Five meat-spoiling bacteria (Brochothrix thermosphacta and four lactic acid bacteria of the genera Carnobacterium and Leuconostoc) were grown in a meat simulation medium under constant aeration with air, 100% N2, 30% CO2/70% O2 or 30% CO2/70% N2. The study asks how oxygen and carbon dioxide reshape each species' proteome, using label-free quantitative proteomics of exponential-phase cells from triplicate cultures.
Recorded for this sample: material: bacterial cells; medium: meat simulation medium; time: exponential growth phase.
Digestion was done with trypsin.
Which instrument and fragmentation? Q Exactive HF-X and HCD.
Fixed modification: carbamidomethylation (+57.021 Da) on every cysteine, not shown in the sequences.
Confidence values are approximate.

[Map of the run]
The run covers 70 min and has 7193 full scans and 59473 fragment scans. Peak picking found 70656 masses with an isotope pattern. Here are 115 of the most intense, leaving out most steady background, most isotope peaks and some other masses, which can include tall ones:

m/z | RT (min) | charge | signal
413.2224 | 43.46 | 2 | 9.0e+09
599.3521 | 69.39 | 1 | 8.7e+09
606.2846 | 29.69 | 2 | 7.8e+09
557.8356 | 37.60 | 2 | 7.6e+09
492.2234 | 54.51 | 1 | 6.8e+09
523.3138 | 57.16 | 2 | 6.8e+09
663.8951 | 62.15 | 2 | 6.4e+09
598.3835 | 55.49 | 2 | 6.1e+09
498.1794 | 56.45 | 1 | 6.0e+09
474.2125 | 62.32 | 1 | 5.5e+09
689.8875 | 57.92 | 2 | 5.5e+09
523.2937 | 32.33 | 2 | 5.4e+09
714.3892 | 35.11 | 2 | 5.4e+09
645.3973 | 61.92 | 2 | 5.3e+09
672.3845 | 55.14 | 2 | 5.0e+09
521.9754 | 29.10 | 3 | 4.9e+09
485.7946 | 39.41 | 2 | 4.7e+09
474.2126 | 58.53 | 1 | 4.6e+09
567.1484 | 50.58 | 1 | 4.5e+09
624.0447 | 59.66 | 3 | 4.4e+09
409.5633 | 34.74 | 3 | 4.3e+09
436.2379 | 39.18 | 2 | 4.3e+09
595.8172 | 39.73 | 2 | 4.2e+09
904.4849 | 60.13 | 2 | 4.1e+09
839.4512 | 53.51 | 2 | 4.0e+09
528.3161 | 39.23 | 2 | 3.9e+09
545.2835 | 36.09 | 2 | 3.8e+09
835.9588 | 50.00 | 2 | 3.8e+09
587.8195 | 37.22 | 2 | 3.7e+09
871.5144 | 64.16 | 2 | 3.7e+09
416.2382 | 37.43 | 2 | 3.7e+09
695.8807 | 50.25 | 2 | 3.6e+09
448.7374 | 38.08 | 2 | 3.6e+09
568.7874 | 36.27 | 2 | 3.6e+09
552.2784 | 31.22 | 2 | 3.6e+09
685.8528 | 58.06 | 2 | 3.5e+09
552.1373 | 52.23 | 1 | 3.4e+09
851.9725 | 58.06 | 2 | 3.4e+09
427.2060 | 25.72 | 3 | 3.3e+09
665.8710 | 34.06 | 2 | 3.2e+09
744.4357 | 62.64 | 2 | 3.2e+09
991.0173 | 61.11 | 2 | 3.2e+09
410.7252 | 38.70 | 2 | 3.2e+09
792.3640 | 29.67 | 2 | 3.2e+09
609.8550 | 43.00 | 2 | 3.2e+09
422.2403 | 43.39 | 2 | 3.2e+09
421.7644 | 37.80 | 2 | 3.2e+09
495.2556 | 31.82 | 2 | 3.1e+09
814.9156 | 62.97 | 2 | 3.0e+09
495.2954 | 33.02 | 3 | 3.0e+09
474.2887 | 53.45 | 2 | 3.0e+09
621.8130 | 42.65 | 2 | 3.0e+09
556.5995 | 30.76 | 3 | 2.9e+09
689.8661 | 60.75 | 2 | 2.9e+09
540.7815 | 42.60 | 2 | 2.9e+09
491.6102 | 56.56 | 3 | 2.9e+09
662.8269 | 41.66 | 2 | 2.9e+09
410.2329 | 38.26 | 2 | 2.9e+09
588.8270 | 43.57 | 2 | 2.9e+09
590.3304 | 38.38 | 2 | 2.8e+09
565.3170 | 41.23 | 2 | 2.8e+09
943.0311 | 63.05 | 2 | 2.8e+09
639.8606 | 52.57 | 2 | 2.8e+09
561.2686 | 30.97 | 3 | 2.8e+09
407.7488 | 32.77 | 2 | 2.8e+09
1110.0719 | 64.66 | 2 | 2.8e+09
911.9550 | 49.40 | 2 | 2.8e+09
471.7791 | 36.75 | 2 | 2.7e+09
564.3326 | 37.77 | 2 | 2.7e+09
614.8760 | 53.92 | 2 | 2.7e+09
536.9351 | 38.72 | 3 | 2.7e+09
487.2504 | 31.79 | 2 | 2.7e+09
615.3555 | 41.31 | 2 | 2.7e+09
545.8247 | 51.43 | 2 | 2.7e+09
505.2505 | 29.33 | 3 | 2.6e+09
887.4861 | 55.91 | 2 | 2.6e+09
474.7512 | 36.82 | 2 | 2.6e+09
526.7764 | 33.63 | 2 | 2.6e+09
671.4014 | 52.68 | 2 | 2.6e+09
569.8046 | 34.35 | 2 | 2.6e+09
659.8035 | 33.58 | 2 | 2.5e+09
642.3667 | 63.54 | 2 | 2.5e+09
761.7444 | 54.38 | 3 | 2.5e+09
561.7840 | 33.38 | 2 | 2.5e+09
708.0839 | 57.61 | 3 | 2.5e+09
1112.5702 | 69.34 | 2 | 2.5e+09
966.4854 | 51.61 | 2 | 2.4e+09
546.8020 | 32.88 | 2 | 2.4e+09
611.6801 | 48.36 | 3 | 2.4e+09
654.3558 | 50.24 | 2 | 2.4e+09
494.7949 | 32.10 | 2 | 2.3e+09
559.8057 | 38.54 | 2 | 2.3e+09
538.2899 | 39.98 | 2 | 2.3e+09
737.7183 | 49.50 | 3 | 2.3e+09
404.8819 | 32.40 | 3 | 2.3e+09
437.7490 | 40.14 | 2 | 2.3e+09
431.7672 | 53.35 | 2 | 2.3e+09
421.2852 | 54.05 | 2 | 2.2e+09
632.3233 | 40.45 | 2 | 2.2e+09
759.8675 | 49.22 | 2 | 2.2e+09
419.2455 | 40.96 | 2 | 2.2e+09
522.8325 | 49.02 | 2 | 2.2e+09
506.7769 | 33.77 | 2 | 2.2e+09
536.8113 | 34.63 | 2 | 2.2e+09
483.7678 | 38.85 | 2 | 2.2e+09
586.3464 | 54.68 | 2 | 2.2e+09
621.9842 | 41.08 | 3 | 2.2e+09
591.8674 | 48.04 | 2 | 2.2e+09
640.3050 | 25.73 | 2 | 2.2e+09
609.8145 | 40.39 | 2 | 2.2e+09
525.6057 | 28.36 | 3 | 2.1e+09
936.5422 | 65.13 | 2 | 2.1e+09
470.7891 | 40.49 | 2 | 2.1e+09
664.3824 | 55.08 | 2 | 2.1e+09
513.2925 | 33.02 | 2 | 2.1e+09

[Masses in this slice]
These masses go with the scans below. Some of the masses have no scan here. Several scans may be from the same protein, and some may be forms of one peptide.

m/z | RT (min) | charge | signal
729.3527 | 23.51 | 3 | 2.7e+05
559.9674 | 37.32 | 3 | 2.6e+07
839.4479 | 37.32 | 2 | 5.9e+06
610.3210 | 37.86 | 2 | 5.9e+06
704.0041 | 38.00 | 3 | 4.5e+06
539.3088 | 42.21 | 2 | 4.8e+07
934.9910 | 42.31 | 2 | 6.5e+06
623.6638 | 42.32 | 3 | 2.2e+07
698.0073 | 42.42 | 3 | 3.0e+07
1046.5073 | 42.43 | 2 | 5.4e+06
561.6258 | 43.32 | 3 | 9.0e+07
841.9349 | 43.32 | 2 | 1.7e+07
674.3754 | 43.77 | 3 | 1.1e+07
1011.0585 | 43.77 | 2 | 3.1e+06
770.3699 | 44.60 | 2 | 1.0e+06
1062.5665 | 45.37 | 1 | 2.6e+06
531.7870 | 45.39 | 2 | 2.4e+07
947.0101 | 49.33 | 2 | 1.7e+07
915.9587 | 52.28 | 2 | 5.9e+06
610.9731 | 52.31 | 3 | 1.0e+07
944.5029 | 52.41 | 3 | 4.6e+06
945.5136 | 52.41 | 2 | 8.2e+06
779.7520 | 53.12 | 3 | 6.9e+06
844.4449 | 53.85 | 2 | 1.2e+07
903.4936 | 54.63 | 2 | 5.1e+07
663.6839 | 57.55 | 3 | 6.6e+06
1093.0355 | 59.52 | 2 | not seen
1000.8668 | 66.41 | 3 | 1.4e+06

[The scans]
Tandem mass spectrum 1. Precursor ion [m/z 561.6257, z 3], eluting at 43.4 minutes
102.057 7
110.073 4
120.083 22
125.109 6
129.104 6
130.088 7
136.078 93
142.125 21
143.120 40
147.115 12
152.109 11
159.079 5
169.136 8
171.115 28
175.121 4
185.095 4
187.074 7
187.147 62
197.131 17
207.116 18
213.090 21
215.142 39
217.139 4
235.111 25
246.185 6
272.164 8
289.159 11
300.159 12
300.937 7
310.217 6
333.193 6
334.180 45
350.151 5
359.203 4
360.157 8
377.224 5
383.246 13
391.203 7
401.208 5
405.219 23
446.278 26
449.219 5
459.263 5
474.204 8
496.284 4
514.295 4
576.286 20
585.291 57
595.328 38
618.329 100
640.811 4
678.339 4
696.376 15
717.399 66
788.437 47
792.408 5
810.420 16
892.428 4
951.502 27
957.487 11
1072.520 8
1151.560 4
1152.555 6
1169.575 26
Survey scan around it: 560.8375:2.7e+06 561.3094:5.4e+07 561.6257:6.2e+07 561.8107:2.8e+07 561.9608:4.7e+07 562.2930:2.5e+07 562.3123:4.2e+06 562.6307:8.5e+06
Rank 1: LTLGEPDFNTPDHVK
Chance of being right: 99%
Other contenders: none close
From: Aminotransferase (CKN69_07995, A0A7Z8G448)
Explained peaks: [(147.12, "y1"), (246.19, "y2"), (383.25, "y3"), (595.33, "y5"), (696.38, "y6"), (810.42, "y7"), (957.49, "y8"), (1072.52, "y9"), (1169.58, "y10"), (585.29, "y10^2"), (215.14, "b2"), (514.30, "b5"), (129.10, "y1-H2O"), (130.09, "y1-NH3"), (289.16, "y5-H2O^2"), (792.41, "y7-H2O"), (1151.56, "y10-H2O"), (1152.56, "y10-NH3"), (576.29, "y10-H2O^2"), (640.81, "y11-H2O^2"), (197.13, "b2-H2O"), (310.22, "b3-H2O"), (496.28, "b5-H2O"), (187.15, "a2"), (272.16, "internal TLG"), (300.16, "internal LGE"), (350.15, "internal PDH"), (401.21, "internal TLGE"), (449.22, "internal PDHV"), (474.20, "internal PDFN"), (102.06, "imm(E)"), (110.07, "imm(H)"), (120.08, "imm(F)")]
Probably mixed in: GIYAVGDITGR (2+), giving b2 171.12, y1 175.12, y3 333.19, b3 334.18, b4 405.22, y4 446.28, y6 618.33, y7 717.40, y8 788.44, y9 951.50

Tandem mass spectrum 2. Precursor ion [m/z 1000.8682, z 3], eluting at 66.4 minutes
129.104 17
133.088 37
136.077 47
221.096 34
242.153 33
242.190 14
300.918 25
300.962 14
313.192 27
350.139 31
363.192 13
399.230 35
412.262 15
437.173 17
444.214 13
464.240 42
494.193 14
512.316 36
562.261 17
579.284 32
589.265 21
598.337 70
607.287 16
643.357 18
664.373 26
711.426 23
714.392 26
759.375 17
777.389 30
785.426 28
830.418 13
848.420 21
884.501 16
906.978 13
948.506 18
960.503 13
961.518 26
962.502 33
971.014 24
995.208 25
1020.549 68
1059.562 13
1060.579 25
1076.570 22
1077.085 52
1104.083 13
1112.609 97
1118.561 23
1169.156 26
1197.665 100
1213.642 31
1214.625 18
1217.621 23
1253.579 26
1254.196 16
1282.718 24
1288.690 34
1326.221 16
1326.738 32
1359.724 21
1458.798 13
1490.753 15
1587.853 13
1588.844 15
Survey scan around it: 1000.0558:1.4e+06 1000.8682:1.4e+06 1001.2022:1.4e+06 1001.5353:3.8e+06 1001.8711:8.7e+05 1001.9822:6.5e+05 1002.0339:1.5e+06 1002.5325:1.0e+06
Rank 1: YGESGLGLAIVQQLMNLHQANVTVTSEK
Chance of being right: 99%
Other contenders: none close
From: histidine kinase (CKN69_01405, A0A2R7ZYN3)
Explained peaks: [(363.19, "y3"), (464.24, "y4"), (948.51, "y9"), (1076.57, "y10"), (1213.64, "y11"), (1326.74, "y12"), (906.98, "y16^2"), (971.01, "y17^2"), (1020.55, "y18^2"), (1077.09, "y19^2"), (1112.61, "y20^2"), (1169.16, "y21^2"), (1197.67, "y22^2"), (1254.20, "y23^2"), (1282.72, "y24^2"), (1326.22, "y25^2"), (221.10, "b2"), (350.14, "b3"), (437.17, "b4"), (494.19, "b5"), (607.29, "b6"), (777.39, "b8"), (848.42, "b9"), (961.52, "b10"), (1060.58, "b11"), (129.10, "y1-H2O"), (1059.56, "y10-NH3"), (962.50, "y17-NH3^2"), (1104.08, "y20-NH3^2"), (589.27, "b6-H2O"), (759.38, "b8-H2O"), (830.42, "b9-H2O"), (579.28, "a6"), (995.21, "p-NH3^3"), (242.15, "internal QL"), (412.26, "internal AIVQ"), (136.08, "imm(Y)")]

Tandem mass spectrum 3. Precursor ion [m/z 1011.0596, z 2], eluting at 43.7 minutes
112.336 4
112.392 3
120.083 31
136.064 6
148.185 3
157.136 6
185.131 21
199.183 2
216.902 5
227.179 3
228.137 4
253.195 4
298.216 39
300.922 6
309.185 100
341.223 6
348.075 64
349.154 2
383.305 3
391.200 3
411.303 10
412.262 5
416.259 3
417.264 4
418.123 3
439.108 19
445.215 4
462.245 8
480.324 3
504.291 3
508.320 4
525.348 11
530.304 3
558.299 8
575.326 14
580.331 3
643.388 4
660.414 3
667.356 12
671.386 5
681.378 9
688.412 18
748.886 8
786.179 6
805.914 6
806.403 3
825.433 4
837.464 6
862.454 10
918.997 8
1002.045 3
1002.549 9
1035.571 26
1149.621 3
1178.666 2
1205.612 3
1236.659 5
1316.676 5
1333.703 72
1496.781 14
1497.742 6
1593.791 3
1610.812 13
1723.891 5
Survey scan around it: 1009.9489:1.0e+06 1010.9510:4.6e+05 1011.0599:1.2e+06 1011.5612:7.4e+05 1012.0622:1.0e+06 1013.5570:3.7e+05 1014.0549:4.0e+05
Rank 1: AIILNYPSNPTGVTYNRK
Chance of being right: 99%
Other contenders: none close
From: Aminotransferase (CKN69_07995, A0A7Z8G448)
Explained peaks: [(417.26, "y3"), (580.33, "y4"), (681.38, "y5"), (837.46, "y7"), (1035.57, "y9"), (1149.62, "y10"), (1236.66, "y11"), (1333.70, "y12"), (667.36, "y12^2"), (1496.78, "y13"), (748.89, "y13^2"), (1610.81, "y14"), (805.91, "y14^2"), (1723.89, "y15"), (862.45, "y15^2"), (919.00, "y16^2"), (185.13, "b2"), (298.22, "b3"), (411.30, "b4"), (525.35, "b5"), (688.41, "b6"), (1316.68, "y12-NH3"), (1593.79, "y14-NH3"), (508.32, "b5-NH3"), (671.39, "b6-NH3"), (157.14, "a2"), (383.31, "a4"), (660.41, "a6"), (1002.05, "p-H2O^2"), (1002.55, "p-NH3^2"), (199.18, "internal II-CO"), (227.18, "internal II"), (228.14, "internal LN"), (341.22, "internal ILN"), (391.20, "internal LNY"), (504.29, "internal ILNY")]

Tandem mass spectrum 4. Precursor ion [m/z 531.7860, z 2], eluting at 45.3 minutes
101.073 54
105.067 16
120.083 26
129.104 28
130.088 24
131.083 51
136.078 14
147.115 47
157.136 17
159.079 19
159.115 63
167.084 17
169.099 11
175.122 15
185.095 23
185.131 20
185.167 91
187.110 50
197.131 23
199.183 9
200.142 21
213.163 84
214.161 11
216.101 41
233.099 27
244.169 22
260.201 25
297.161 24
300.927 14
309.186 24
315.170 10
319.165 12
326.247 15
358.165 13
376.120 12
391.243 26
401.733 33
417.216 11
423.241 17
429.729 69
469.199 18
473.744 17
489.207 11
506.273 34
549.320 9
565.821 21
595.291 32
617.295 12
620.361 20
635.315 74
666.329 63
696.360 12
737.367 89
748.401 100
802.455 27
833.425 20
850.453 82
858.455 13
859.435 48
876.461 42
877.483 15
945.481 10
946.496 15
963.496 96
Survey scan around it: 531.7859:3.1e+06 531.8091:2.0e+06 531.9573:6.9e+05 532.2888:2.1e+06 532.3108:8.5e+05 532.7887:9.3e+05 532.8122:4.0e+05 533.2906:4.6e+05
Rank 1: VSQIEDMLK
Chance of being right: 99%
Other contenders: none close
From: Aminotransferase (CKN69_07995, A0A7Z8G448)
Explained peaks: [(147.12, "y1"), (260.20, "y2"), (391.24, "y3"), (506.27, "y4"), (635.32, "y5"), (748.40, "y6"), (876.46, "y7"), (963.50, "y8"), (187.11, "b2"), (315.17, "b3"), (129.10, "y1-H2O"), (130.09, "y1-NH3"), (858.46, "y7-H2O"), (859.44, "y7-NH3"), (429.73, "y7-H2O^2"), (945.48, "y8-H2O"), (169.10, "b2-H2O"), (297.16, "b3-H2O"), (159.12, "a2"), (358.17, "internal IED"), (376.12, "internal EDM"), (489.21, "internal IEDM"), (101.07, "imm(Q)")]
Probably mixed in: VLLAAGDTFR (2+), giving y1 175.12, b2 213.16, b3 326.25, y3 423.24, y5 595.29, y6 666.33, y7 737.37, y8 850.45

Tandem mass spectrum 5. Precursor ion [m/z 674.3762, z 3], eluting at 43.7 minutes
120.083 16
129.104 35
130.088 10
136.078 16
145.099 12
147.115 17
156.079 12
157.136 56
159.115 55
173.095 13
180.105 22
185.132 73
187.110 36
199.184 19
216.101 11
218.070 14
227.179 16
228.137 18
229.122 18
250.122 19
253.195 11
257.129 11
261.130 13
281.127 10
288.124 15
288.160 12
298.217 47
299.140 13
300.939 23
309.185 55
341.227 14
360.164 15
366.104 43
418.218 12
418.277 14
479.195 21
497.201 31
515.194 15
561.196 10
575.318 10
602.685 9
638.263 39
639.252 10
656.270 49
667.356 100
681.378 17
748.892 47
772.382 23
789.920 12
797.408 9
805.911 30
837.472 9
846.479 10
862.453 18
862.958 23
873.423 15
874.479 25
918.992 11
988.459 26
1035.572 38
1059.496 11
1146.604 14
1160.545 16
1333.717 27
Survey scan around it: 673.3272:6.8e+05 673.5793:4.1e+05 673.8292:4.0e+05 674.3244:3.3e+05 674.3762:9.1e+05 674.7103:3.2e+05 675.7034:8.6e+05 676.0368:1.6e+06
Same neutral mass as scan 3, at another charge and at about the same time. Shared peaks include that scan's y5, y7, y9, y12^2, y13^2, y14^2, y15^2 and y16^2.
Rank 1: AIILNYPSNPTGVTYNRK
Chance of being right: 99%
Other contenders: none close
From: Aminotransferase (CKN69_07995, A0A7Z8G448)
Explained peaks: [(147.12, "y1"), (681.38, "y5"), (837.47, "y7"), (1035.57, "y9"), (575.32, "y10^2"), (667.36, "y12^2"), (748.89, "y13^2"), (805.91, "y14^2"), (862.45, "y15^2"), (918.99, "y16^2"), (185.13, "b2"), (298.22, "b3"), (129.10, "y1-H2O"), (130.09, "y1-NH3"), (157.14, "a2"), (281.13, "internal PSN-H2O"), (299.14, "internal PSN"), (136.08, "imm(Y)"), (862.96, "y15^2 M+1")]

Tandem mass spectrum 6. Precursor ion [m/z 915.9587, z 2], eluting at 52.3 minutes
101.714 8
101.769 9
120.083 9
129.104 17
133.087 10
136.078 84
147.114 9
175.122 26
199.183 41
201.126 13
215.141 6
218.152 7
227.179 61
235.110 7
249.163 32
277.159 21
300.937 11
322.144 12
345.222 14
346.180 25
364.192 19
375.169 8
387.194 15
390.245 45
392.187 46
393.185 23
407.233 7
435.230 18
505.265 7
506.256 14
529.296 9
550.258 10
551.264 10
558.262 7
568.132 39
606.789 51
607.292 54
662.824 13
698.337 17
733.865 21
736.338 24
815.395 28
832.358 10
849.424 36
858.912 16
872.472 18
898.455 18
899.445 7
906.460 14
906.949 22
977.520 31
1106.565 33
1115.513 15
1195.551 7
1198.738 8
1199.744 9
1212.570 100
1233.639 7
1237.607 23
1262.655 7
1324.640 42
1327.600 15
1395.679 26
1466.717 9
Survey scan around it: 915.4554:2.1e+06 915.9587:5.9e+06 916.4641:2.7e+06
Rank 1: LSYAASMEKLETAMER with an M+1 precursor
Chance of being right: 99%
Other contenders: none close
From: Aminotransferase (CKN69_07995, A0A7Z8G448)
Explained peaks: [(175.12, "y1"), (607.29, "y5"), (736.34, "y6"), (849.42, "y7"), (977.52, "y8"), (1106.57, "y9"), (1237.61, "y10"), (698.34, "y12^2"), (1466.72, "y13"), (733.87, "y13^2"), (815.40, "y14^2"), (858.91, "y15^2"), (201.13, "b2"), (364.19, "b3"), (435.23, "b4"), (662.82, "b12^2"), (346.18, "b3-H2O"), (407.23, "a4"), (906.46, "p-H2O^2"), (906.95, "p-NH3^2"), (235.11, "internal YA"), (322.14, "internal SYA"), (393.19, "internal SYAA"), (136.08, "imm(Y)")]

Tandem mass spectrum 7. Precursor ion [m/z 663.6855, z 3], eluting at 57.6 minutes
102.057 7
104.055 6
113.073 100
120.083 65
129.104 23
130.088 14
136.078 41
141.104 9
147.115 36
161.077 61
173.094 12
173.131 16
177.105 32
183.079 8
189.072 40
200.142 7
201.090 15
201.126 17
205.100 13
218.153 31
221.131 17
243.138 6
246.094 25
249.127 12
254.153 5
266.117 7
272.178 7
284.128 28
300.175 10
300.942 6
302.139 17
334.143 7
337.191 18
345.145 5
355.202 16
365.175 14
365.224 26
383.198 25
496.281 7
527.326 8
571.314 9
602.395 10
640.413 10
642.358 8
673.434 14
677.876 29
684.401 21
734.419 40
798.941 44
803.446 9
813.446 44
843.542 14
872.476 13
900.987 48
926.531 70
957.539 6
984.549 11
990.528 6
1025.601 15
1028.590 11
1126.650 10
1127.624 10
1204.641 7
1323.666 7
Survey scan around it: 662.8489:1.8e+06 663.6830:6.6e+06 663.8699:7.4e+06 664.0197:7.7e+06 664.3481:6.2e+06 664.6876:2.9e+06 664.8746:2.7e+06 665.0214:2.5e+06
Rank 1: GMGFEIARPNGAFYIFAK
Chance of being right: 99%
Other contenders: none close
From: Aminotransferase (CKN69_07995, A0A7Z8G448)
Explained peaks: [(147.12, "y1"), (218.15, "y2"), (365.22, "y3"), (642.36, "y11^2"), (677.88, "y12^2"), (734.42, "y13^2"), (798.94, "y14^2"), (872.48, "y15^2"), (900.99, "y16^2"), (189.07, "b2"), (246.09, "b3"), (129.10, "y1-H2O"), (130.09, "y1-NH3"), (200.14, "y2-H2O"), (201.13, "y2-NH3"), (161.08, "a2"), (177.11, "internal GF-CO"), (205.10, "internal GF"), (243.14, "internal EI"), (334.14, "internal GFE"), (102.06, "imm(E)"), (104.06, "imm(M)"), (120.08, "imm(F)"), (136.08, "imm(Y)")]

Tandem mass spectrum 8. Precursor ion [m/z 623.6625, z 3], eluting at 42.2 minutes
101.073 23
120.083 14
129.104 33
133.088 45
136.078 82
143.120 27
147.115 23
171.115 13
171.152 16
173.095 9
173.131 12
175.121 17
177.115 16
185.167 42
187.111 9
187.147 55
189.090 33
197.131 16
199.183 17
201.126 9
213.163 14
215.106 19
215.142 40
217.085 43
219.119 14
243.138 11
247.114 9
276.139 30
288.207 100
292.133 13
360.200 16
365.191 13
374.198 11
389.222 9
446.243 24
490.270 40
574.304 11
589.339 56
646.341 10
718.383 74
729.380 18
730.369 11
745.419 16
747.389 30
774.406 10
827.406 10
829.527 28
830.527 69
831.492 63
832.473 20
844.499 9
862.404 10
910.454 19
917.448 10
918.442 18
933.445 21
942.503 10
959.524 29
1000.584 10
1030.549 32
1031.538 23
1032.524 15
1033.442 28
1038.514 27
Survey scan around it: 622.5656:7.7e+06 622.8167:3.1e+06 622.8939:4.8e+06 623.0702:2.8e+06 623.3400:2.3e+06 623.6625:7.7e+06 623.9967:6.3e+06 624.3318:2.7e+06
Rank 1: KFNQQTYQIEVSDIR
Chance of being right: 99%
Other contenders: none close
From: Aminotransferase (CKN69_07995, A0A7Z8G448)
Explained peaks: [(175.12, "y1"), (288.21, "y2"), (490.27, "y4"), (589.34, "y5"), (718.38, "y6"), (959.52, "y8"), (646.34, "b5"), (747.39, "b6"), (374.20, "b6^2"), (910.45, "b7"), (1038.51, "b8"), (942.50, "y8-NH3"), (729.38, "b6-H2O"), (730.37, "b6-NH3"), (365.19, "b6-H2O^2"), (101.07, "imm(Q)"), (120.08, "imm(F)"), (136.08, "imm(Y)")]

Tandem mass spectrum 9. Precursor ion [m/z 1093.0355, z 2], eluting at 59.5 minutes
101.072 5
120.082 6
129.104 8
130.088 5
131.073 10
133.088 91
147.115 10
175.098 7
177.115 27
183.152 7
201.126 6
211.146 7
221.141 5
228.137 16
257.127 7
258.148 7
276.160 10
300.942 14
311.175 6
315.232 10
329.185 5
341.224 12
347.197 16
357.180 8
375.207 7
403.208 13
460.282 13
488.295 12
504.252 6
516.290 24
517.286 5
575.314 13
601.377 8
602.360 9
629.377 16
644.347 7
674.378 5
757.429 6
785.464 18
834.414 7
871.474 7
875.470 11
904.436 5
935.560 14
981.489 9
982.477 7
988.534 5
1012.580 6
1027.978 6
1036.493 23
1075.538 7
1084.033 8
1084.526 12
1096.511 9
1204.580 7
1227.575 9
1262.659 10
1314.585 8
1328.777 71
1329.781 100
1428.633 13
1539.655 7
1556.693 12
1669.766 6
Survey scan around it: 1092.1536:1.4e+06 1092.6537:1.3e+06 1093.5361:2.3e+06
Rank 1: IPTGFIQNSMDFCVDLAEK
Chance of being right: 99%
Other contenders: none close
From: Aminotransferase (CKN69_07995, A0A7Z8G448)
Explained peaks: [(147.12, "y1"), (276.16, "y2"), (347.20, "y3"), (460.28, "y4"), (575.31, "y5"), (674.38, "y6"), (834.41, "y7"), (981.49, "y8"), (1096.51, "y9"), (1314.59, "y11"), (1428.63, "y12"), (1556.69, "y13"), (1669.77, "y14"), (1036.49, "y18^2"), (211.15, "b2"), (516.29, "b5"), (629.38, "b6"), (757.43, "b7"), (871.47, "b8"), (1204.58, "b11"), (129.10, "y1-H2O"), (130.09, "y1-NH3"), (258.15, "y2-H2O"), (329.19, "y3-H2O"), (1539.66, "y13-NH3"), (1027.98, "y18-NH3^2"), (183.15, "a2"), (488.30, "a5"), (601.38, "a6"), (1084.03, "p-H2O^2"), (1084.53, "p-NH3^2"), (644.35, "internal PTGFIQ"), (101.07, "imm(Q)"), (120.08, "imm(F)")]

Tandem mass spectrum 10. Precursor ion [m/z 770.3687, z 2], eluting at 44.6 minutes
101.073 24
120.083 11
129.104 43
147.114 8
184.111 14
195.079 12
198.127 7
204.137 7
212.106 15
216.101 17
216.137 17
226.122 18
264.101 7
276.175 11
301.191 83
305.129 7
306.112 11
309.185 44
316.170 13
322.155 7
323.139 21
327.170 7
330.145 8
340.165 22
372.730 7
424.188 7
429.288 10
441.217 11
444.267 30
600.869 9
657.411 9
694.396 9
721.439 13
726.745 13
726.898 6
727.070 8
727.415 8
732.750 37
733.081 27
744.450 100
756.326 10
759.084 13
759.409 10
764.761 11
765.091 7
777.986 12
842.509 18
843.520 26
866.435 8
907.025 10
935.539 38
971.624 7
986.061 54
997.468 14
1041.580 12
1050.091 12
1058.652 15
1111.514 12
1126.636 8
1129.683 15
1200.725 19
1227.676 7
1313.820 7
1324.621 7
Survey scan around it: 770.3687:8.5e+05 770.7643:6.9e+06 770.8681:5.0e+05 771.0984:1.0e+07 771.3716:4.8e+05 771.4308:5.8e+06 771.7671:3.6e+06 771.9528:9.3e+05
Rank 1: SQNVNMSIFNEEK
Chance of being right: 90%
Other contenders: none close
From: histidine kinase (CKN69_01405, A0A2R7ZYN3)
Explained peaks: [(147.11, "y1"), (866.44, "y7"), (997.47, "y8"), (1111.51, "y9"), (1324.62, "y11"), (216.10, "b2"), (330.15, "b3"), (129.10, "y1-H2O"), (101.07, "imm(Q)"), (120.08, "imm(F)")]

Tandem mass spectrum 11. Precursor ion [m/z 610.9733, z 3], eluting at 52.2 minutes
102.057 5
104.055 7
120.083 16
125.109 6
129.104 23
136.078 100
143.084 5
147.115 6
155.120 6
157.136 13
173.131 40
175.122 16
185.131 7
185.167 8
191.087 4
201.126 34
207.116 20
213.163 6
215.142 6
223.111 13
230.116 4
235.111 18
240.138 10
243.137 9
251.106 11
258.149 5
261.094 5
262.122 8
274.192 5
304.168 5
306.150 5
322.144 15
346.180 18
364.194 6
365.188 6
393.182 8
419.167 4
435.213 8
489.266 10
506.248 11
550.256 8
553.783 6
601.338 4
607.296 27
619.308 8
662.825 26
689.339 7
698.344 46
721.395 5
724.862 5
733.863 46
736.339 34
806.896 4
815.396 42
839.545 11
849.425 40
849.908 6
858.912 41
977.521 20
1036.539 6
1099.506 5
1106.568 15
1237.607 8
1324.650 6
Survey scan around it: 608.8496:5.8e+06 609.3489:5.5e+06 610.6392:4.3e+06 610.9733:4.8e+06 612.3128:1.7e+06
Rank 1: LSYAASMEKLETAMER with an M+1 precursor
Chance of being right: 99%
Other contenders: none close
From: Aminotransferase (CKN69_07995, A0A7Z8G448)
Explained peaks: [(175.12, "y1"), (304.17, "y2"), (435.21, "y3"), (506.25, "y4"), (607.30, "y5"), (736.34, "y6"), (849.43, "y7"), (977.52, "y8"), (489.27, "y8^2"), (1106.57, "y9"), (553.78, "y9^2"), (1237.61, "y10"), (619.31, "y10^2"), (733.86, "y13^2"), (815.40, "y14^2"), (858.91, "y15^2"), (201.13, "b2"), (364.19, "b3"), (724.86, "y13-H2O^2"), (849.91, "y15-H2O^2"), (346.18, "b3-H2O"), (173.13, "a2"), (143.08, "internal AA"), (207.12, "internal YA-CO"), (215.14, "internal LE-CO"), (223.11, "internal SY-CO"), (230.12, "internal AAS"), (235.11, "internal YA"), (240.14, "internal EK-H2O"), (243.14, "internal LE"), (251.11, "internal SY"), (258.15, "internal EK"), (261.09, "internal ME"), (306.15, "internal YAA"), (322.14, "internal SYA"), (393.18, "internal SYAA"), (419.17, "internal ASME"), (102.06, "imm(E)"), (104.06, "imm(M)"), (136.08, "imm(Y)")]

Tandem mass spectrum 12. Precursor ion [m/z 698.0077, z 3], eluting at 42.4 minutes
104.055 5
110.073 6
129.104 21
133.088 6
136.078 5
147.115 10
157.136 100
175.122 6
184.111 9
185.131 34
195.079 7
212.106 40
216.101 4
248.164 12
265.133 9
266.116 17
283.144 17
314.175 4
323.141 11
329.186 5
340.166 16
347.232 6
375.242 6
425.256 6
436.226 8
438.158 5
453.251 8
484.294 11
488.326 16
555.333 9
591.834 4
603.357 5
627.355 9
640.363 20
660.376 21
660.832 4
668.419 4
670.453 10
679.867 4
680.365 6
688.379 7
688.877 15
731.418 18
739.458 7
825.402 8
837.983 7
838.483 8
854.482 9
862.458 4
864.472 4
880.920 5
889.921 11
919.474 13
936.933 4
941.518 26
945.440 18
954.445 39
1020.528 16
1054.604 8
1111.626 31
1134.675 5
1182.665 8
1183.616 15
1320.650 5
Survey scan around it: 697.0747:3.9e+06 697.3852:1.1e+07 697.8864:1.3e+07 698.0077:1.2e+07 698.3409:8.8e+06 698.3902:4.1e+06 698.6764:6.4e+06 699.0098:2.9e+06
Rank 1: AIEENQSHYTGMAGDLSLR
Chance of being right: 99%
Other contenders: none close
From: Aminotransferase (CKN69_07995, A0A7Z8G448)
Explained peaks: [(175.12, "y1"), (375.24, "y3"), (488.33, "y4"), (603.36, "y5"), (660.38, "y6"), (731.42, "y7"), (862.46, "y8"), (919.47, "y9"), (1020.53, "y10"), (1320.65, "y12"), (660.83, "y12^2"), (825.40, "y15^2"), (889.92, "y16^2"), (954.45, "y17^2"), (185.13, "b2"), (314.18, "b3"), (880.92, "y16-H2O^2"), (945.44, "y17-H2O^2"), (157.14, "a2"), (216.10, "internal QS"), (104.06, "imm(M)"), (110.07, "imm(H)"), (136.08, "imm(Y)")]
Probably mixed in: NPAGLSDALAHVTK (2+), giving y1 147.12, b2 212.11, y2 248.16, b3 283.14, b4 340.17, y3 347.23, b5 453.25, y4 484.29, y5 555.33, y6 668.42, y7 739.46, y8 854.48, y9 941.52, y10 1054.60, y11 1111.63, y12 1182.67

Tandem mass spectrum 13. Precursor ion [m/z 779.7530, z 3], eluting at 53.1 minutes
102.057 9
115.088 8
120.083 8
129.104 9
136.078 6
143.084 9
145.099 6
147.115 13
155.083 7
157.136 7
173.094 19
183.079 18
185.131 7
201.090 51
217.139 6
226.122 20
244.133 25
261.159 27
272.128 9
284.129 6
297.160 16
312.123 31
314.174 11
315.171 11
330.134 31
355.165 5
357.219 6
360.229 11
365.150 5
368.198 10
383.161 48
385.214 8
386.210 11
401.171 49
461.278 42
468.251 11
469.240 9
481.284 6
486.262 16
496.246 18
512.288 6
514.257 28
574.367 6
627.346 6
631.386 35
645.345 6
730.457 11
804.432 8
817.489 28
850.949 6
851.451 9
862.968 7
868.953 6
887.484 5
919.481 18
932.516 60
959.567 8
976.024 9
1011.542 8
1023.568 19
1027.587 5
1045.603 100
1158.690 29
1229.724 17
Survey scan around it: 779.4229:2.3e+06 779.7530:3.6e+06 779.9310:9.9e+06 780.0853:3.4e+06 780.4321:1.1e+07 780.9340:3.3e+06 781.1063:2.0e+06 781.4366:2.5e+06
Rank 1: AATAALTEGIDDALPM[Oxidation]KVEYLK with an M+1 precursor
Chance of being right: 90%
Other contenders: none close
From: Aminotransferase (CKN69_07995, A0A7Z8G448)
Explained peaks: [(147.12, "y1"), (1023.57, "y8"), (512.29, "y8^2"), (804.43, "y14^2"), (868.95, "y15^2"), (919.48, "y16^2"), (976.02, "y17^2"), (1011.54, "y18^2"), (143.08, "b2"), (244.13, "b3"), (315.17, "b4"), (386.21, "b5"), (129.10, "y1-H2O"), (959.57, "y8-CH4SO"), (887.48, "y16-CH4SO^2"), (226.12, "b3-H2O"), (297.16, "b4-H2O"), (368.20, "b5-H2O"), (481.28, "b6-H2O"), (115.09, "a2"), (102.06, "imm(E)"), (136.08, "imm(Y)")]

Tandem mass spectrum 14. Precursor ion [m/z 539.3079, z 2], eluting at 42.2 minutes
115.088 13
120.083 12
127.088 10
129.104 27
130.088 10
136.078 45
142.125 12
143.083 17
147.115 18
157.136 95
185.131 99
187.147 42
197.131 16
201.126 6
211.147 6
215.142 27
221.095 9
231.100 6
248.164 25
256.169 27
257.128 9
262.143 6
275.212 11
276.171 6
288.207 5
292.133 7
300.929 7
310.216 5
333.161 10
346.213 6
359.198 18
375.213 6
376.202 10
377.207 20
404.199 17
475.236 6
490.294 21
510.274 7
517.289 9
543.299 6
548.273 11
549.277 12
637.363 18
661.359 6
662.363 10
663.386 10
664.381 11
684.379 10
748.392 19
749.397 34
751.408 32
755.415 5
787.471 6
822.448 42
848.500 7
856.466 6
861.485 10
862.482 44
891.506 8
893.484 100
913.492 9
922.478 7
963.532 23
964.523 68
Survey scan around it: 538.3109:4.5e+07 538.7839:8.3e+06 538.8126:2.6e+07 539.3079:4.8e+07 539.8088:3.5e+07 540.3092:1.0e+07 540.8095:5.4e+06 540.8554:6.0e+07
Rank 1: IAAANFIETK
Chance of being right: 99%
Other contenders: none close
From: Aminotransferase (CKN69_07995, A0A7Z8G448)
Explained peaks: [(147.12, "y1"), (248.16, "y2"), (377.21, "y3"), (490.29, "y4"), (637.36, "y5"), (751.41, "y6"), (822.45, "y7"), (893.48, "y8"), (964.52, "y9"), (185.13, "b2"), (256.17, "b3"), (129.10, "y1-H2O"), (130.09, "y1-NH3"), (359.20, "y3-H2O"), (684.38, "b7-NH3"), (913.49, "b9-H2O"), (157.14, "a2"), (115.09, "internal AA-CO"), (143.08, "internal AA"), (231.10, "internal ET"), (257.13, "internal AAN"), (333.16, "internal ANF"), (404.20, "internal AANF"), (120.08, "imm(F)")]

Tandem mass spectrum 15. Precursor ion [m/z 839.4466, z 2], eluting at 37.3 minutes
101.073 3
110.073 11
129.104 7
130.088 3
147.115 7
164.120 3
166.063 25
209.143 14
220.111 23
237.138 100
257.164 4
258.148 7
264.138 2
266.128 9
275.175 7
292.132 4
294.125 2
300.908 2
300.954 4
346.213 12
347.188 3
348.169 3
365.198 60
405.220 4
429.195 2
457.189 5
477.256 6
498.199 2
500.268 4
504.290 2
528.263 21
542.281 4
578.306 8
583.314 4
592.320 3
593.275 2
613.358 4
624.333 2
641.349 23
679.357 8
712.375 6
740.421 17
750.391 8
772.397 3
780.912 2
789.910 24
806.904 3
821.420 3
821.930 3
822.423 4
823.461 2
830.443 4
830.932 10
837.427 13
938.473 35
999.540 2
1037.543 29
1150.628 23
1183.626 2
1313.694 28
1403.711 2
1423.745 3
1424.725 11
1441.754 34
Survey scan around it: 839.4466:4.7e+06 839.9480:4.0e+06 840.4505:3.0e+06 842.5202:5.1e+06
Rank 1: VHQYLVTSATTMAQK
Chance of being right: 99%
Other contenders: none close
From: Aminotransferase (CKN69_07995, A0A7Z8G448)
Explained peaks: [(147.12, "y1"), (275.18, "y2"), (346.21, "y3"), (477.26, "y4"), (578.31, "y5"), (679.36, "y6"), (750.39, "y7"), (837.43, "y8"), (938.47, "y9"), (1037.54, "y10"), (1150.63, "y11"), (1313.69, "y12"), (1441.75, "y13"), (789.91, "y14^2"), (237.14, "b2"), (365.20, "b3"), (528.26, "b4"), (641.35, "b5"), (740.42, "b6"), (999.54, "b9"), (500.27, "b9^2"), (1403.71, "b13"), (129.10, "y1-H2O"), (130.09, "y1-NH3"), (257.16, "y2-H2O"), (258.15, "y2-NH3"), (1423.75, "y13-H2O"), (1424.73, "y13-NH3"), (712.38, "y13-H2O^2"), (780.91, "y14-H2O^2"), (347.19, "b3-H2O"), (348.17, "b3-NH3"), (823.46, "b7-H2O"), (542.28, "b10-NH3^2"), (1183.63, "b11-H2O"), (592.32, "b11-H2O^2"), (209.14, "a2"), (830.44, "p-H2O^2"), (830.93, "p-NH3^2"), (264.14, "internal QY-CO"), (266.13, "internal HQ"), (292.13, "internal QY"), (405.22, "internal QYL"), (429.20, "internal HQY"), (504.29, "internal QYLV"), (101.07, "imm(Q)"), (110.07, "imm(H)")]

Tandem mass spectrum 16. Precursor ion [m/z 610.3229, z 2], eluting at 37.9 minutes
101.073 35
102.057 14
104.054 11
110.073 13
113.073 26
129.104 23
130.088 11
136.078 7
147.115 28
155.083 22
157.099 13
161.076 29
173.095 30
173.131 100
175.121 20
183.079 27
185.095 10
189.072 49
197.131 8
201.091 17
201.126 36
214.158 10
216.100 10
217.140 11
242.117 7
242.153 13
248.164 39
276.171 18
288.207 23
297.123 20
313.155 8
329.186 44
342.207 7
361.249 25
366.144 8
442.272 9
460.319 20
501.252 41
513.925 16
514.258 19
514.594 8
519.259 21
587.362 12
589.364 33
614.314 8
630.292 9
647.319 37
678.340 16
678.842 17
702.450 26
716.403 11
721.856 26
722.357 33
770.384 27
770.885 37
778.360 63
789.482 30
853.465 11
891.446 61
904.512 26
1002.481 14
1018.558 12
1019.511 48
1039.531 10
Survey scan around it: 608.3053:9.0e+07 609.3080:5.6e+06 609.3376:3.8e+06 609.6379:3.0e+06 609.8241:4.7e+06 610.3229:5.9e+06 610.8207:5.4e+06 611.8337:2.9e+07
Rank 1: SIQLMQNETR
Chance of being right: 90%
Other contenders: none close
From: histidine kinase (CKN69_01405, A0A2R7ZYN3)
Explained peaks: [(175.12, "y1"), (276.17, "y2"), (519.26, "y4"), (647.32, "y5"), (778.36, "y6"), (891.45, "y7"), (1019.51, "y8"), (201.13, "b2"), (329.19, "b3"), (442.27, "b4"), (630.29, "y5-NH3"), (1002.48, "y8-NH3"), (501.25, "y8-H2O^2"), (173.13, "a2"), (101.07, "imm(Q)"), (102.06, "imm(E)"), (104.05, "imm(M)")]
Probably mixed in: EANNSIEVITK (2+), giving y1 147.12, b2 201.09, y2 248.16, y3 361.25, y4 460.32, y5 589.36, y6 702.45, y7 789.48

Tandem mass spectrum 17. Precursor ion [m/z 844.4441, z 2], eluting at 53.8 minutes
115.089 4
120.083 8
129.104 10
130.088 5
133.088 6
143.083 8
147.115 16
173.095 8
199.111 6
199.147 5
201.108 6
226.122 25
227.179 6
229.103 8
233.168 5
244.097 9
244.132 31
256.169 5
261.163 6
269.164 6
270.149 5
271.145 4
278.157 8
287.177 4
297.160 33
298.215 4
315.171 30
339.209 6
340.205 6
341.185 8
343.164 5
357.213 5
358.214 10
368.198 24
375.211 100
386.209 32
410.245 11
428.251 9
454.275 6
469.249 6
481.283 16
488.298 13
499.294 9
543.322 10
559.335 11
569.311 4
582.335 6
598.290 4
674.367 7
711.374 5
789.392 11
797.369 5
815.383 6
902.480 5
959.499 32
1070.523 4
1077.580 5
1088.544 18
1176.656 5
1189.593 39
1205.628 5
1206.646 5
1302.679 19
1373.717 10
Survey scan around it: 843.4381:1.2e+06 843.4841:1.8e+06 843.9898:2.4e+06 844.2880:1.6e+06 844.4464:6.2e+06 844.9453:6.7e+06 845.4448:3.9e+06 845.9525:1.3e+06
Rank 1: AATAALTEGIDDALPMK
Chance of being right: 99%
Other contenders: none close
From: Aminotransferase (CKN69_07995, A0A7Z8G448)
Explained peaks: [(147.12, "y1"), (278.16, "y2"), (375.21, "y3"), (488.30, "y4"), (559.34, "y5"), (674.37, "y6"), (789.39, "y7"), (902.48, "y8"), (959.50, "y9"), (1088.54, "y10"), (1189.59, "y11"), (1302.68, "y12"), (1373.72, "y13"), (143.08, "b2"), (244.13, "b3"), (315.17, "b4"), (386.21, "b5"), (499.29, "b6"), (129.10, "y1-H2O"), (130.09, "y1-NH3"), (226.12, "b3-H2O"), (297.16, "b4-H2O"), (368.20, "b5-H2O"), (481.28, "b6-H2O"), (582.34, "b7-H2O"), (711.37, "b8-H2O"), (115.09, "a2"), (287.18, "a4"), (358.21, "a5"), (173.10, "internal AT"), (201.11, "internal PM-CO"), (229.10, "internal PM"), (256.17, "internal AAL")]

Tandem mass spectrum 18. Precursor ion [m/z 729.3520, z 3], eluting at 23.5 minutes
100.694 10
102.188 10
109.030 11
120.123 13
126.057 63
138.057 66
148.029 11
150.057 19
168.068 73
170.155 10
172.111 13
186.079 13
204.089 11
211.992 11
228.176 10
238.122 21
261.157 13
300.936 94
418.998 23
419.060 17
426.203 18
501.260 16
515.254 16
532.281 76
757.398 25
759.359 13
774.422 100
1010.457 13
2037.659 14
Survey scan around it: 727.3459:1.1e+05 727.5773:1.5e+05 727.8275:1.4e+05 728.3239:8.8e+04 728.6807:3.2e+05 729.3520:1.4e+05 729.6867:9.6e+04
Rank 1: no confident match

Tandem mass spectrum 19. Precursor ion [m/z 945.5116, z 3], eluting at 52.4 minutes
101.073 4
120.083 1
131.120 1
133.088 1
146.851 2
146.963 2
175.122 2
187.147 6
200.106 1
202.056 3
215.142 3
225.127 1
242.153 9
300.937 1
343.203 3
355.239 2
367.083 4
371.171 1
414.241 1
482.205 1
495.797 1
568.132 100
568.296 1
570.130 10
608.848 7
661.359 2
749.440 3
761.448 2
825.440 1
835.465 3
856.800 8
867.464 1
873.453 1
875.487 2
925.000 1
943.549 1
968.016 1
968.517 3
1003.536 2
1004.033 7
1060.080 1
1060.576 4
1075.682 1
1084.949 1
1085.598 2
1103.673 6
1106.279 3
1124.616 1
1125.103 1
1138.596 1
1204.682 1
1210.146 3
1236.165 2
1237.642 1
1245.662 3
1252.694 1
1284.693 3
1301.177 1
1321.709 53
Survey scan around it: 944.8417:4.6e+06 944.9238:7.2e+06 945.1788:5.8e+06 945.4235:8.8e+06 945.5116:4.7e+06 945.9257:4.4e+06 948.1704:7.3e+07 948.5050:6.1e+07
Rank 1: TLQAGNQIASSINNTDFLGNKVEQIR with an M+3 precursor
Chance of being right: 60%
Other contenders: TLQAGN[Deamidated]QIASSINNTDFLGNKVEQIR with an M+2 precursor (confidence 10%); TLQAGNQIASSIN[Deamidated]NTDFLGNKVEQIR with an M+2 precursor (confidence 5%); TLQAGNQIASSINN[Deamidated]TDFLGNKVEQIR with an M+2 precursor (confidence 5%); another sequence or form (confidence 20%)
The 1 Da shift has two readings: isotope or deamidation.
From: histidine kinase (CKN69_01405, A0A2R7ZYN3), if the peptide is right
Explained peaks for the first candidate: [(175.12, "y1"), (943.55, "y8"), (968.02, "y17^2"), (1003.54, "y18^2"), (1060.08, "y19^2"), (215.14, "b2"), (343.20, "b3"), (414.24, "b4"), (1236.17, "y23-H2O^2"), (187.15, "a2"), (101.07, "imm(Q)"), (120.08, "imm(F)"), (968.52, "y17^2 M+1"), (1004.03, "y18^2 M+1"), (1060.58, "y19^2 M+1")]

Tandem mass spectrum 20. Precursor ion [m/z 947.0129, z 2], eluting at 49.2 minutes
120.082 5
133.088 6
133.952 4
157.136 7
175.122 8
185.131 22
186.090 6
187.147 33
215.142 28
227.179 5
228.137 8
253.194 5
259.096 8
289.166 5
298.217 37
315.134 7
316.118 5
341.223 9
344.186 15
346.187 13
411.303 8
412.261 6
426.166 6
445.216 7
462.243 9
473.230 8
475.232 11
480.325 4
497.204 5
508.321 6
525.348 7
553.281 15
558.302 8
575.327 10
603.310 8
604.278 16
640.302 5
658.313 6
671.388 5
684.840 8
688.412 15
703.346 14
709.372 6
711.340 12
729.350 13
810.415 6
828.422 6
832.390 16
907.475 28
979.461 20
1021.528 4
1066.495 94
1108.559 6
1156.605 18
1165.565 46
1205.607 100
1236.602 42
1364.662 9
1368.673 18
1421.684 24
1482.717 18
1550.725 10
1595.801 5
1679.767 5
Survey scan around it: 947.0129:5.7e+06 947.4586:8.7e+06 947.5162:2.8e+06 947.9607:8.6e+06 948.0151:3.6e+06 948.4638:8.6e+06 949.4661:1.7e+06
Compared with scan 3, the neutral mass is about 128.09 Da lighter. Shared peaks include scan 3's b2, b3, b4, b5 and b6. Moved by the same mass: that scan's y3 to 289.17 (y2 here), y5 to 553.28 (y4 here), y7 to 709.37 (y6 here), y9 to 907.48 (y8 here), y10 to 1021.53 (y9 here).
Rank 1: AIILNYPSNPTGVTYNR
Chance of being right: 99%
Other contenders: none close
From: Aminotransferase (CKN69_07995, A0A7Z8G448)
Explained peaks: [(175.12, "y1"), (289.17, "y2"), (553.28, "y4"), (709.37, "y6"), (810.42, "y7"), (907.48, "y8"), (1021.53, "y9"), (1108.56, "y10"), (1205.61, "y11"), (603.31, "y11^2"), (1368.67, "y12"), (684.84, "y12^2"), (1482.72, "y13"), (1595.80, "y14"), (185.13, "b2"), (298.22, "b3"), (411.30, "b4"), (525.35, "b5"), (688.41, "b6"), (508.32, "b5-NH3"), (671.39, "b6-NH3"), (157.14, "a2"), (341.22, "internal ILN")]
Probably mixed in: TLEEGQAVSFEVEEGNR (2+), giving b2 215.14, b3 344.19, y3 346.19, b4 473.23, y4 475.23, y5 604.28, b6 658.31, y6 703.35, b7 729.35, b8 828.42, y7 832.39, y8 979.46, y9 1066.50, y10 1165.57, y11 1236.60, y12 1364.66, y13 1421.68, y14 1550.73, y15 1679.77

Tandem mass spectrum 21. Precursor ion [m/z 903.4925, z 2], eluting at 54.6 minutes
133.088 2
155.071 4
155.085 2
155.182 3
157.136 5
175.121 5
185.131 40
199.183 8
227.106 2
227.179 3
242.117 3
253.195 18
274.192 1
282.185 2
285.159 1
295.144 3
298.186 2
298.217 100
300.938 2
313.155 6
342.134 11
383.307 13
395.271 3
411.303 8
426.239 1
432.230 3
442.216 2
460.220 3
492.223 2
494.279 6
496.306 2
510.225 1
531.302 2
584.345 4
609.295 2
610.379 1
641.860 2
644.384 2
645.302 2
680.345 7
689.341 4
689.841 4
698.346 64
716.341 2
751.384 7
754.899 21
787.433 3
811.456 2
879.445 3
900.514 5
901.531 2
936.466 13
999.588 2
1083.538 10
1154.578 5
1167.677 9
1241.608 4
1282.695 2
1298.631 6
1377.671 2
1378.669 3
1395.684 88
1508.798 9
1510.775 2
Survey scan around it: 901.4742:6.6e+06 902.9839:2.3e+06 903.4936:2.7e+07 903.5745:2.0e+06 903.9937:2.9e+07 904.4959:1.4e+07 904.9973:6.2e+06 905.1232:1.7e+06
Rank 1: LAIIPGSAFGQAGEGYVR
Chance of being right: 99%
Other contenders: none close
From: Aminotransferase (CKN69_07995, A0A7Z8G448)
Explained peaks: [(175.12, "y1"), (274.19, "y2"), (494.28, "y4"), (680.35, "y6"), (751.38, "y7"), (879.45, "y8"), (936.47, "y9"), (1083.54, "y10"), (1154.58, "y11"), (1241.61, "y12"), (1298.63, "y13"), (1395.68, "y14"), (698.35, "y14^2"), (185.13, "b2"), (298.22, "b3"), (411.30, "b4"), (460.22, "y9-NH3^2"), (1377.67, "y14-H2O"), (1378.67, "y14-NH3"), (689.34, "y14-H2O^2"), (157.14, "a2"), (383.31, "a4"), (155.09, "internal PG"), (199.18, "internal II-CO"), (227.18, "internal II"), (242.12, "internal PGS"), (313.16, "internal PGSA"), (395.27, "internal AIIP"), (689.84, "y14-H2O^2 M+1")]

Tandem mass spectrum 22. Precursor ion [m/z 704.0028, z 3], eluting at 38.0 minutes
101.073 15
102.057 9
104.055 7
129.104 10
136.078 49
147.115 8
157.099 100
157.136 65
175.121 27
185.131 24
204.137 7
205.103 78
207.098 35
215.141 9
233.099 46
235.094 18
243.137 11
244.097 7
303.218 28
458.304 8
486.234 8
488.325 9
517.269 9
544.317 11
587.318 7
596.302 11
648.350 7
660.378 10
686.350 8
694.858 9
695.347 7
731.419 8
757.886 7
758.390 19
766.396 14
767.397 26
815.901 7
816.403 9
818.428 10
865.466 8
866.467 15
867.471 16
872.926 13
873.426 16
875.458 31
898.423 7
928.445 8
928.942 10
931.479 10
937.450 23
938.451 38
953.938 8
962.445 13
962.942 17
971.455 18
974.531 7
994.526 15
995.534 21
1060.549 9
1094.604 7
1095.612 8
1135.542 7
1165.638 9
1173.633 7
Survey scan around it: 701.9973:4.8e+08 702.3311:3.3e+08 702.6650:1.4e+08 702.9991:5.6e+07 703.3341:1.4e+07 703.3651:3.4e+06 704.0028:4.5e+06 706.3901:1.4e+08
Rank 1: AIEEN[Deamidated]QSHYTGM[Oxidation]AGDLSLR with an M+1 precursor
Chance of being right: 35%
Other contenders: AIEENQ[Deamidated]SHYTGM[Oxidation]AGDLSLR with an M+1 precursor (confidence 10%); AIEENQSHYTGM[Oxidation]AGDLSLR with an M+2 precursor (confidence 5%); another sequence or form (confidence 50%)
The 1 Da shift has two readings: isotope or deamidation.
From: Aminotransferase (CKN69_07995, A0A7Z8G448), if the peptide is right
Explained peaks for the first candidate: [(175.12, "y1"), (488.33, "y4"), (660.38, "y6"), (185.13, "b2"), (157.14, "a2"), (104.06, "imm(M)"), (136.08, "imm(Y)")]

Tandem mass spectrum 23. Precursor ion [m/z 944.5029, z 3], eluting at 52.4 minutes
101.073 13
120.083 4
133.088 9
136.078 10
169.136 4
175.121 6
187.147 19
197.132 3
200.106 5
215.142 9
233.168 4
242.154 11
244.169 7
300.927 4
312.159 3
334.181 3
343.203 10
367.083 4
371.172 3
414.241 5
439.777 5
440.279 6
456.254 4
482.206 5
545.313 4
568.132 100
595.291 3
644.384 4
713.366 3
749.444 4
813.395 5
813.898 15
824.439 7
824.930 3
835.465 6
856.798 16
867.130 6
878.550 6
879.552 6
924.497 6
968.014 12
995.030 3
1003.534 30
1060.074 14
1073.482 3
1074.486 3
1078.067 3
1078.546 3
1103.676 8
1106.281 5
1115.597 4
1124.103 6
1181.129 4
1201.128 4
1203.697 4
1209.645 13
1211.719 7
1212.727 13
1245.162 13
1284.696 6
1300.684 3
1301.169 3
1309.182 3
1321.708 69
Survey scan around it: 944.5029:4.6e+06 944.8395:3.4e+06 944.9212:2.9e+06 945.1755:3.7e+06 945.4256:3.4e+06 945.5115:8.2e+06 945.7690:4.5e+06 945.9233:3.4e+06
Rank 1: TLQAGNQIASSINNTDFLGNKVEQIR
Chance of being right: 99%
Other contenders: none close
From: histidine kinase (CKN69_01405, A0A2R7ZYN3)
Explained peaks: [(175.12, "y1"), (545.31, "y4"), (644.38, "y5"), (1203.70, "y10"), (824.44, "y14^2"), (924.50, "y16^2"), (968.01, "y17^2"), (1003.53, "y18^2"), (1060.07, "y19^2"), (1124.10, "y20^2"), (1181.13, "y21^2"), (1209.65, "y22^2"), (1245.16, "y23^2"), (1309.18, "y24^2"), (215.14, "b2"), (343.20, "b3"), (414.24, "b4"), (713.37, "b7"), (995.03, "y18-NH3^2"), (1115.60, "y20-NH3^2"), (1201.13, "y22-NH3^2"), (1300.68, "y24-NH3^2"), (197.13, "b2-H2O"), (187.15, "a2"), (371.17, "internal QAGN"), (101.07, "imm(Q)"), (120.08, "imm(F)")]

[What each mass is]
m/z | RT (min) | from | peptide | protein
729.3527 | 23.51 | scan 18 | not assigned | -
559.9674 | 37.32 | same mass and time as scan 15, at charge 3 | VHQYLVTSATTMAQK | Aminotransferase (A0A7Z8G448)
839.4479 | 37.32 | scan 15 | VHQYLVTSATTMAQK | Aminotransferase (A0A7Z8G448)
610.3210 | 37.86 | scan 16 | SIQLMQNETR | histidine kinase (A0A2R7ZYN3)
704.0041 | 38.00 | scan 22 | AIEEN[Deamidated]QSHYTGM[Oxidation]AGDLSLR with an M+1 precursor (only a guess) | Aminotransferase (A0A7Z8G448), if the peptide is right
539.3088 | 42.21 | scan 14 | IAAANFIETK | Aminotransferase (A0A7Z8G448)
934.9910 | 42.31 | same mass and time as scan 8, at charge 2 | KFNQQTYQIEVSDIR | Aminotransferase (A0A7Z8G448)
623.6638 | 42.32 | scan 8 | KFNQQTYQIEVSDIR | Aminotransferase (A0A7Z8G448)
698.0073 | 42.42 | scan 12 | AIEENQSHYTGMAGDLSLR | Aminotransferase (A0A7Z8G448)
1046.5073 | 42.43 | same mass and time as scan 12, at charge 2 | AIEENQSHYTGMAGDLSLR | Aminotransferase (A0A7Z8G448)
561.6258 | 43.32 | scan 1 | LTLGEPDFNTPDHVK | Aminotransferase (A0A7Z8G448)
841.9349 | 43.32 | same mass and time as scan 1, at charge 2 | LTLGEPDFNTPDHVK | Aminotransferase (A0A7Z8G448)
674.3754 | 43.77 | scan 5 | AIILNYPSNPTGVTYNRK | Aminotransferase (A0A7Z8G448)
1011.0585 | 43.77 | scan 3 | AIILNYPSNPTGVTYNRK | Aminotransferase (A0A7Z8G448)
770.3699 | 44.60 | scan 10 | SQNVNMSIFNEEK | histidine kinase (A0A2R7ZYN3)
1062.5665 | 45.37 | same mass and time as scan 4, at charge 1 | VSQIEDMLK | Aminotransferase (A0A7Z8G448)
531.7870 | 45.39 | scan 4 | VSQIEDMLK | Aminotransferase (A0A7Z8G448)
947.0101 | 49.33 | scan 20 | AIILNYPSNPTGVTYNR | Aminotransferase (A0A7Z8G448)
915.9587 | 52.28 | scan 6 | LSYAASMEKLETAMER with an M+1 precursor | Aminotransferase (A0A7Z8G448)
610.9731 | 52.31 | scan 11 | LSYAASMEKLETAMER with an M+1 precursor | Aminotransferase (A0A7Z8G448)
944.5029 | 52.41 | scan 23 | TLQAGNQIASSINNTDFLGNKVEQIR | histidine kinase (A0A2R7ZYN3)
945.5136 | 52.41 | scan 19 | TLQAGNQIASSINNTDFLGNKVEQIR with an M+3 precursor (uncertain) | histidine kinase (A0A2R7ZYN3), if the peptide is right
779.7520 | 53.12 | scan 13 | AATAALTEGIDDALPM[Oxidation]KVEYLK with an M+1 precursor | Aminotransferase (A0A7Z8G448)
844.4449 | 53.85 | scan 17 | AATAALTEGIDDALPMK | Aminotransferase (A0A7Z8G448)
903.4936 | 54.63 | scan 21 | LAIIPGSAFGQAGEGYVR | Aminotransferase (A0A7Z8G448)
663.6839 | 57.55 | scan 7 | GMGFEIARPNGAFYIFAK | Aminotransferase (A0A7Z8G448)
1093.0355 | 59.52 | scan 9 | IPTGFIQNSMDFCVDLAEK | Aminotransferase (A0A7Z8G448)
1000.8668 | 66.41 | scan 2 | YGESGLGLAIVQQLMNLHQANVTVTSEK | histidine kinase (A0A2R7ZYN3)

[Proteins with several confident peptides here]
- Scans 1, 3, 4, 5, 6, 7, 8, 9, 11, 12, 13, 14, 15, 17, 20 and 21: 14 peptides of Aminotransferase (CKN69_07995, A0A7Z8G448). These scans cover residues 7-21, 27-50, 56-84, 170-187, 262-298, 309-345 and 348-381 of its 390 residues. Scan 22 may belong here too.
- Scans 2, 10, 16 and 23: 4 peptides of histidine kinase (CKN69_01405, A0A2R7ZYN3). These scans cover residues 67-79, 101-126, 282-291 and 425-452 of its 471 residues. Scan 19 may belong here too.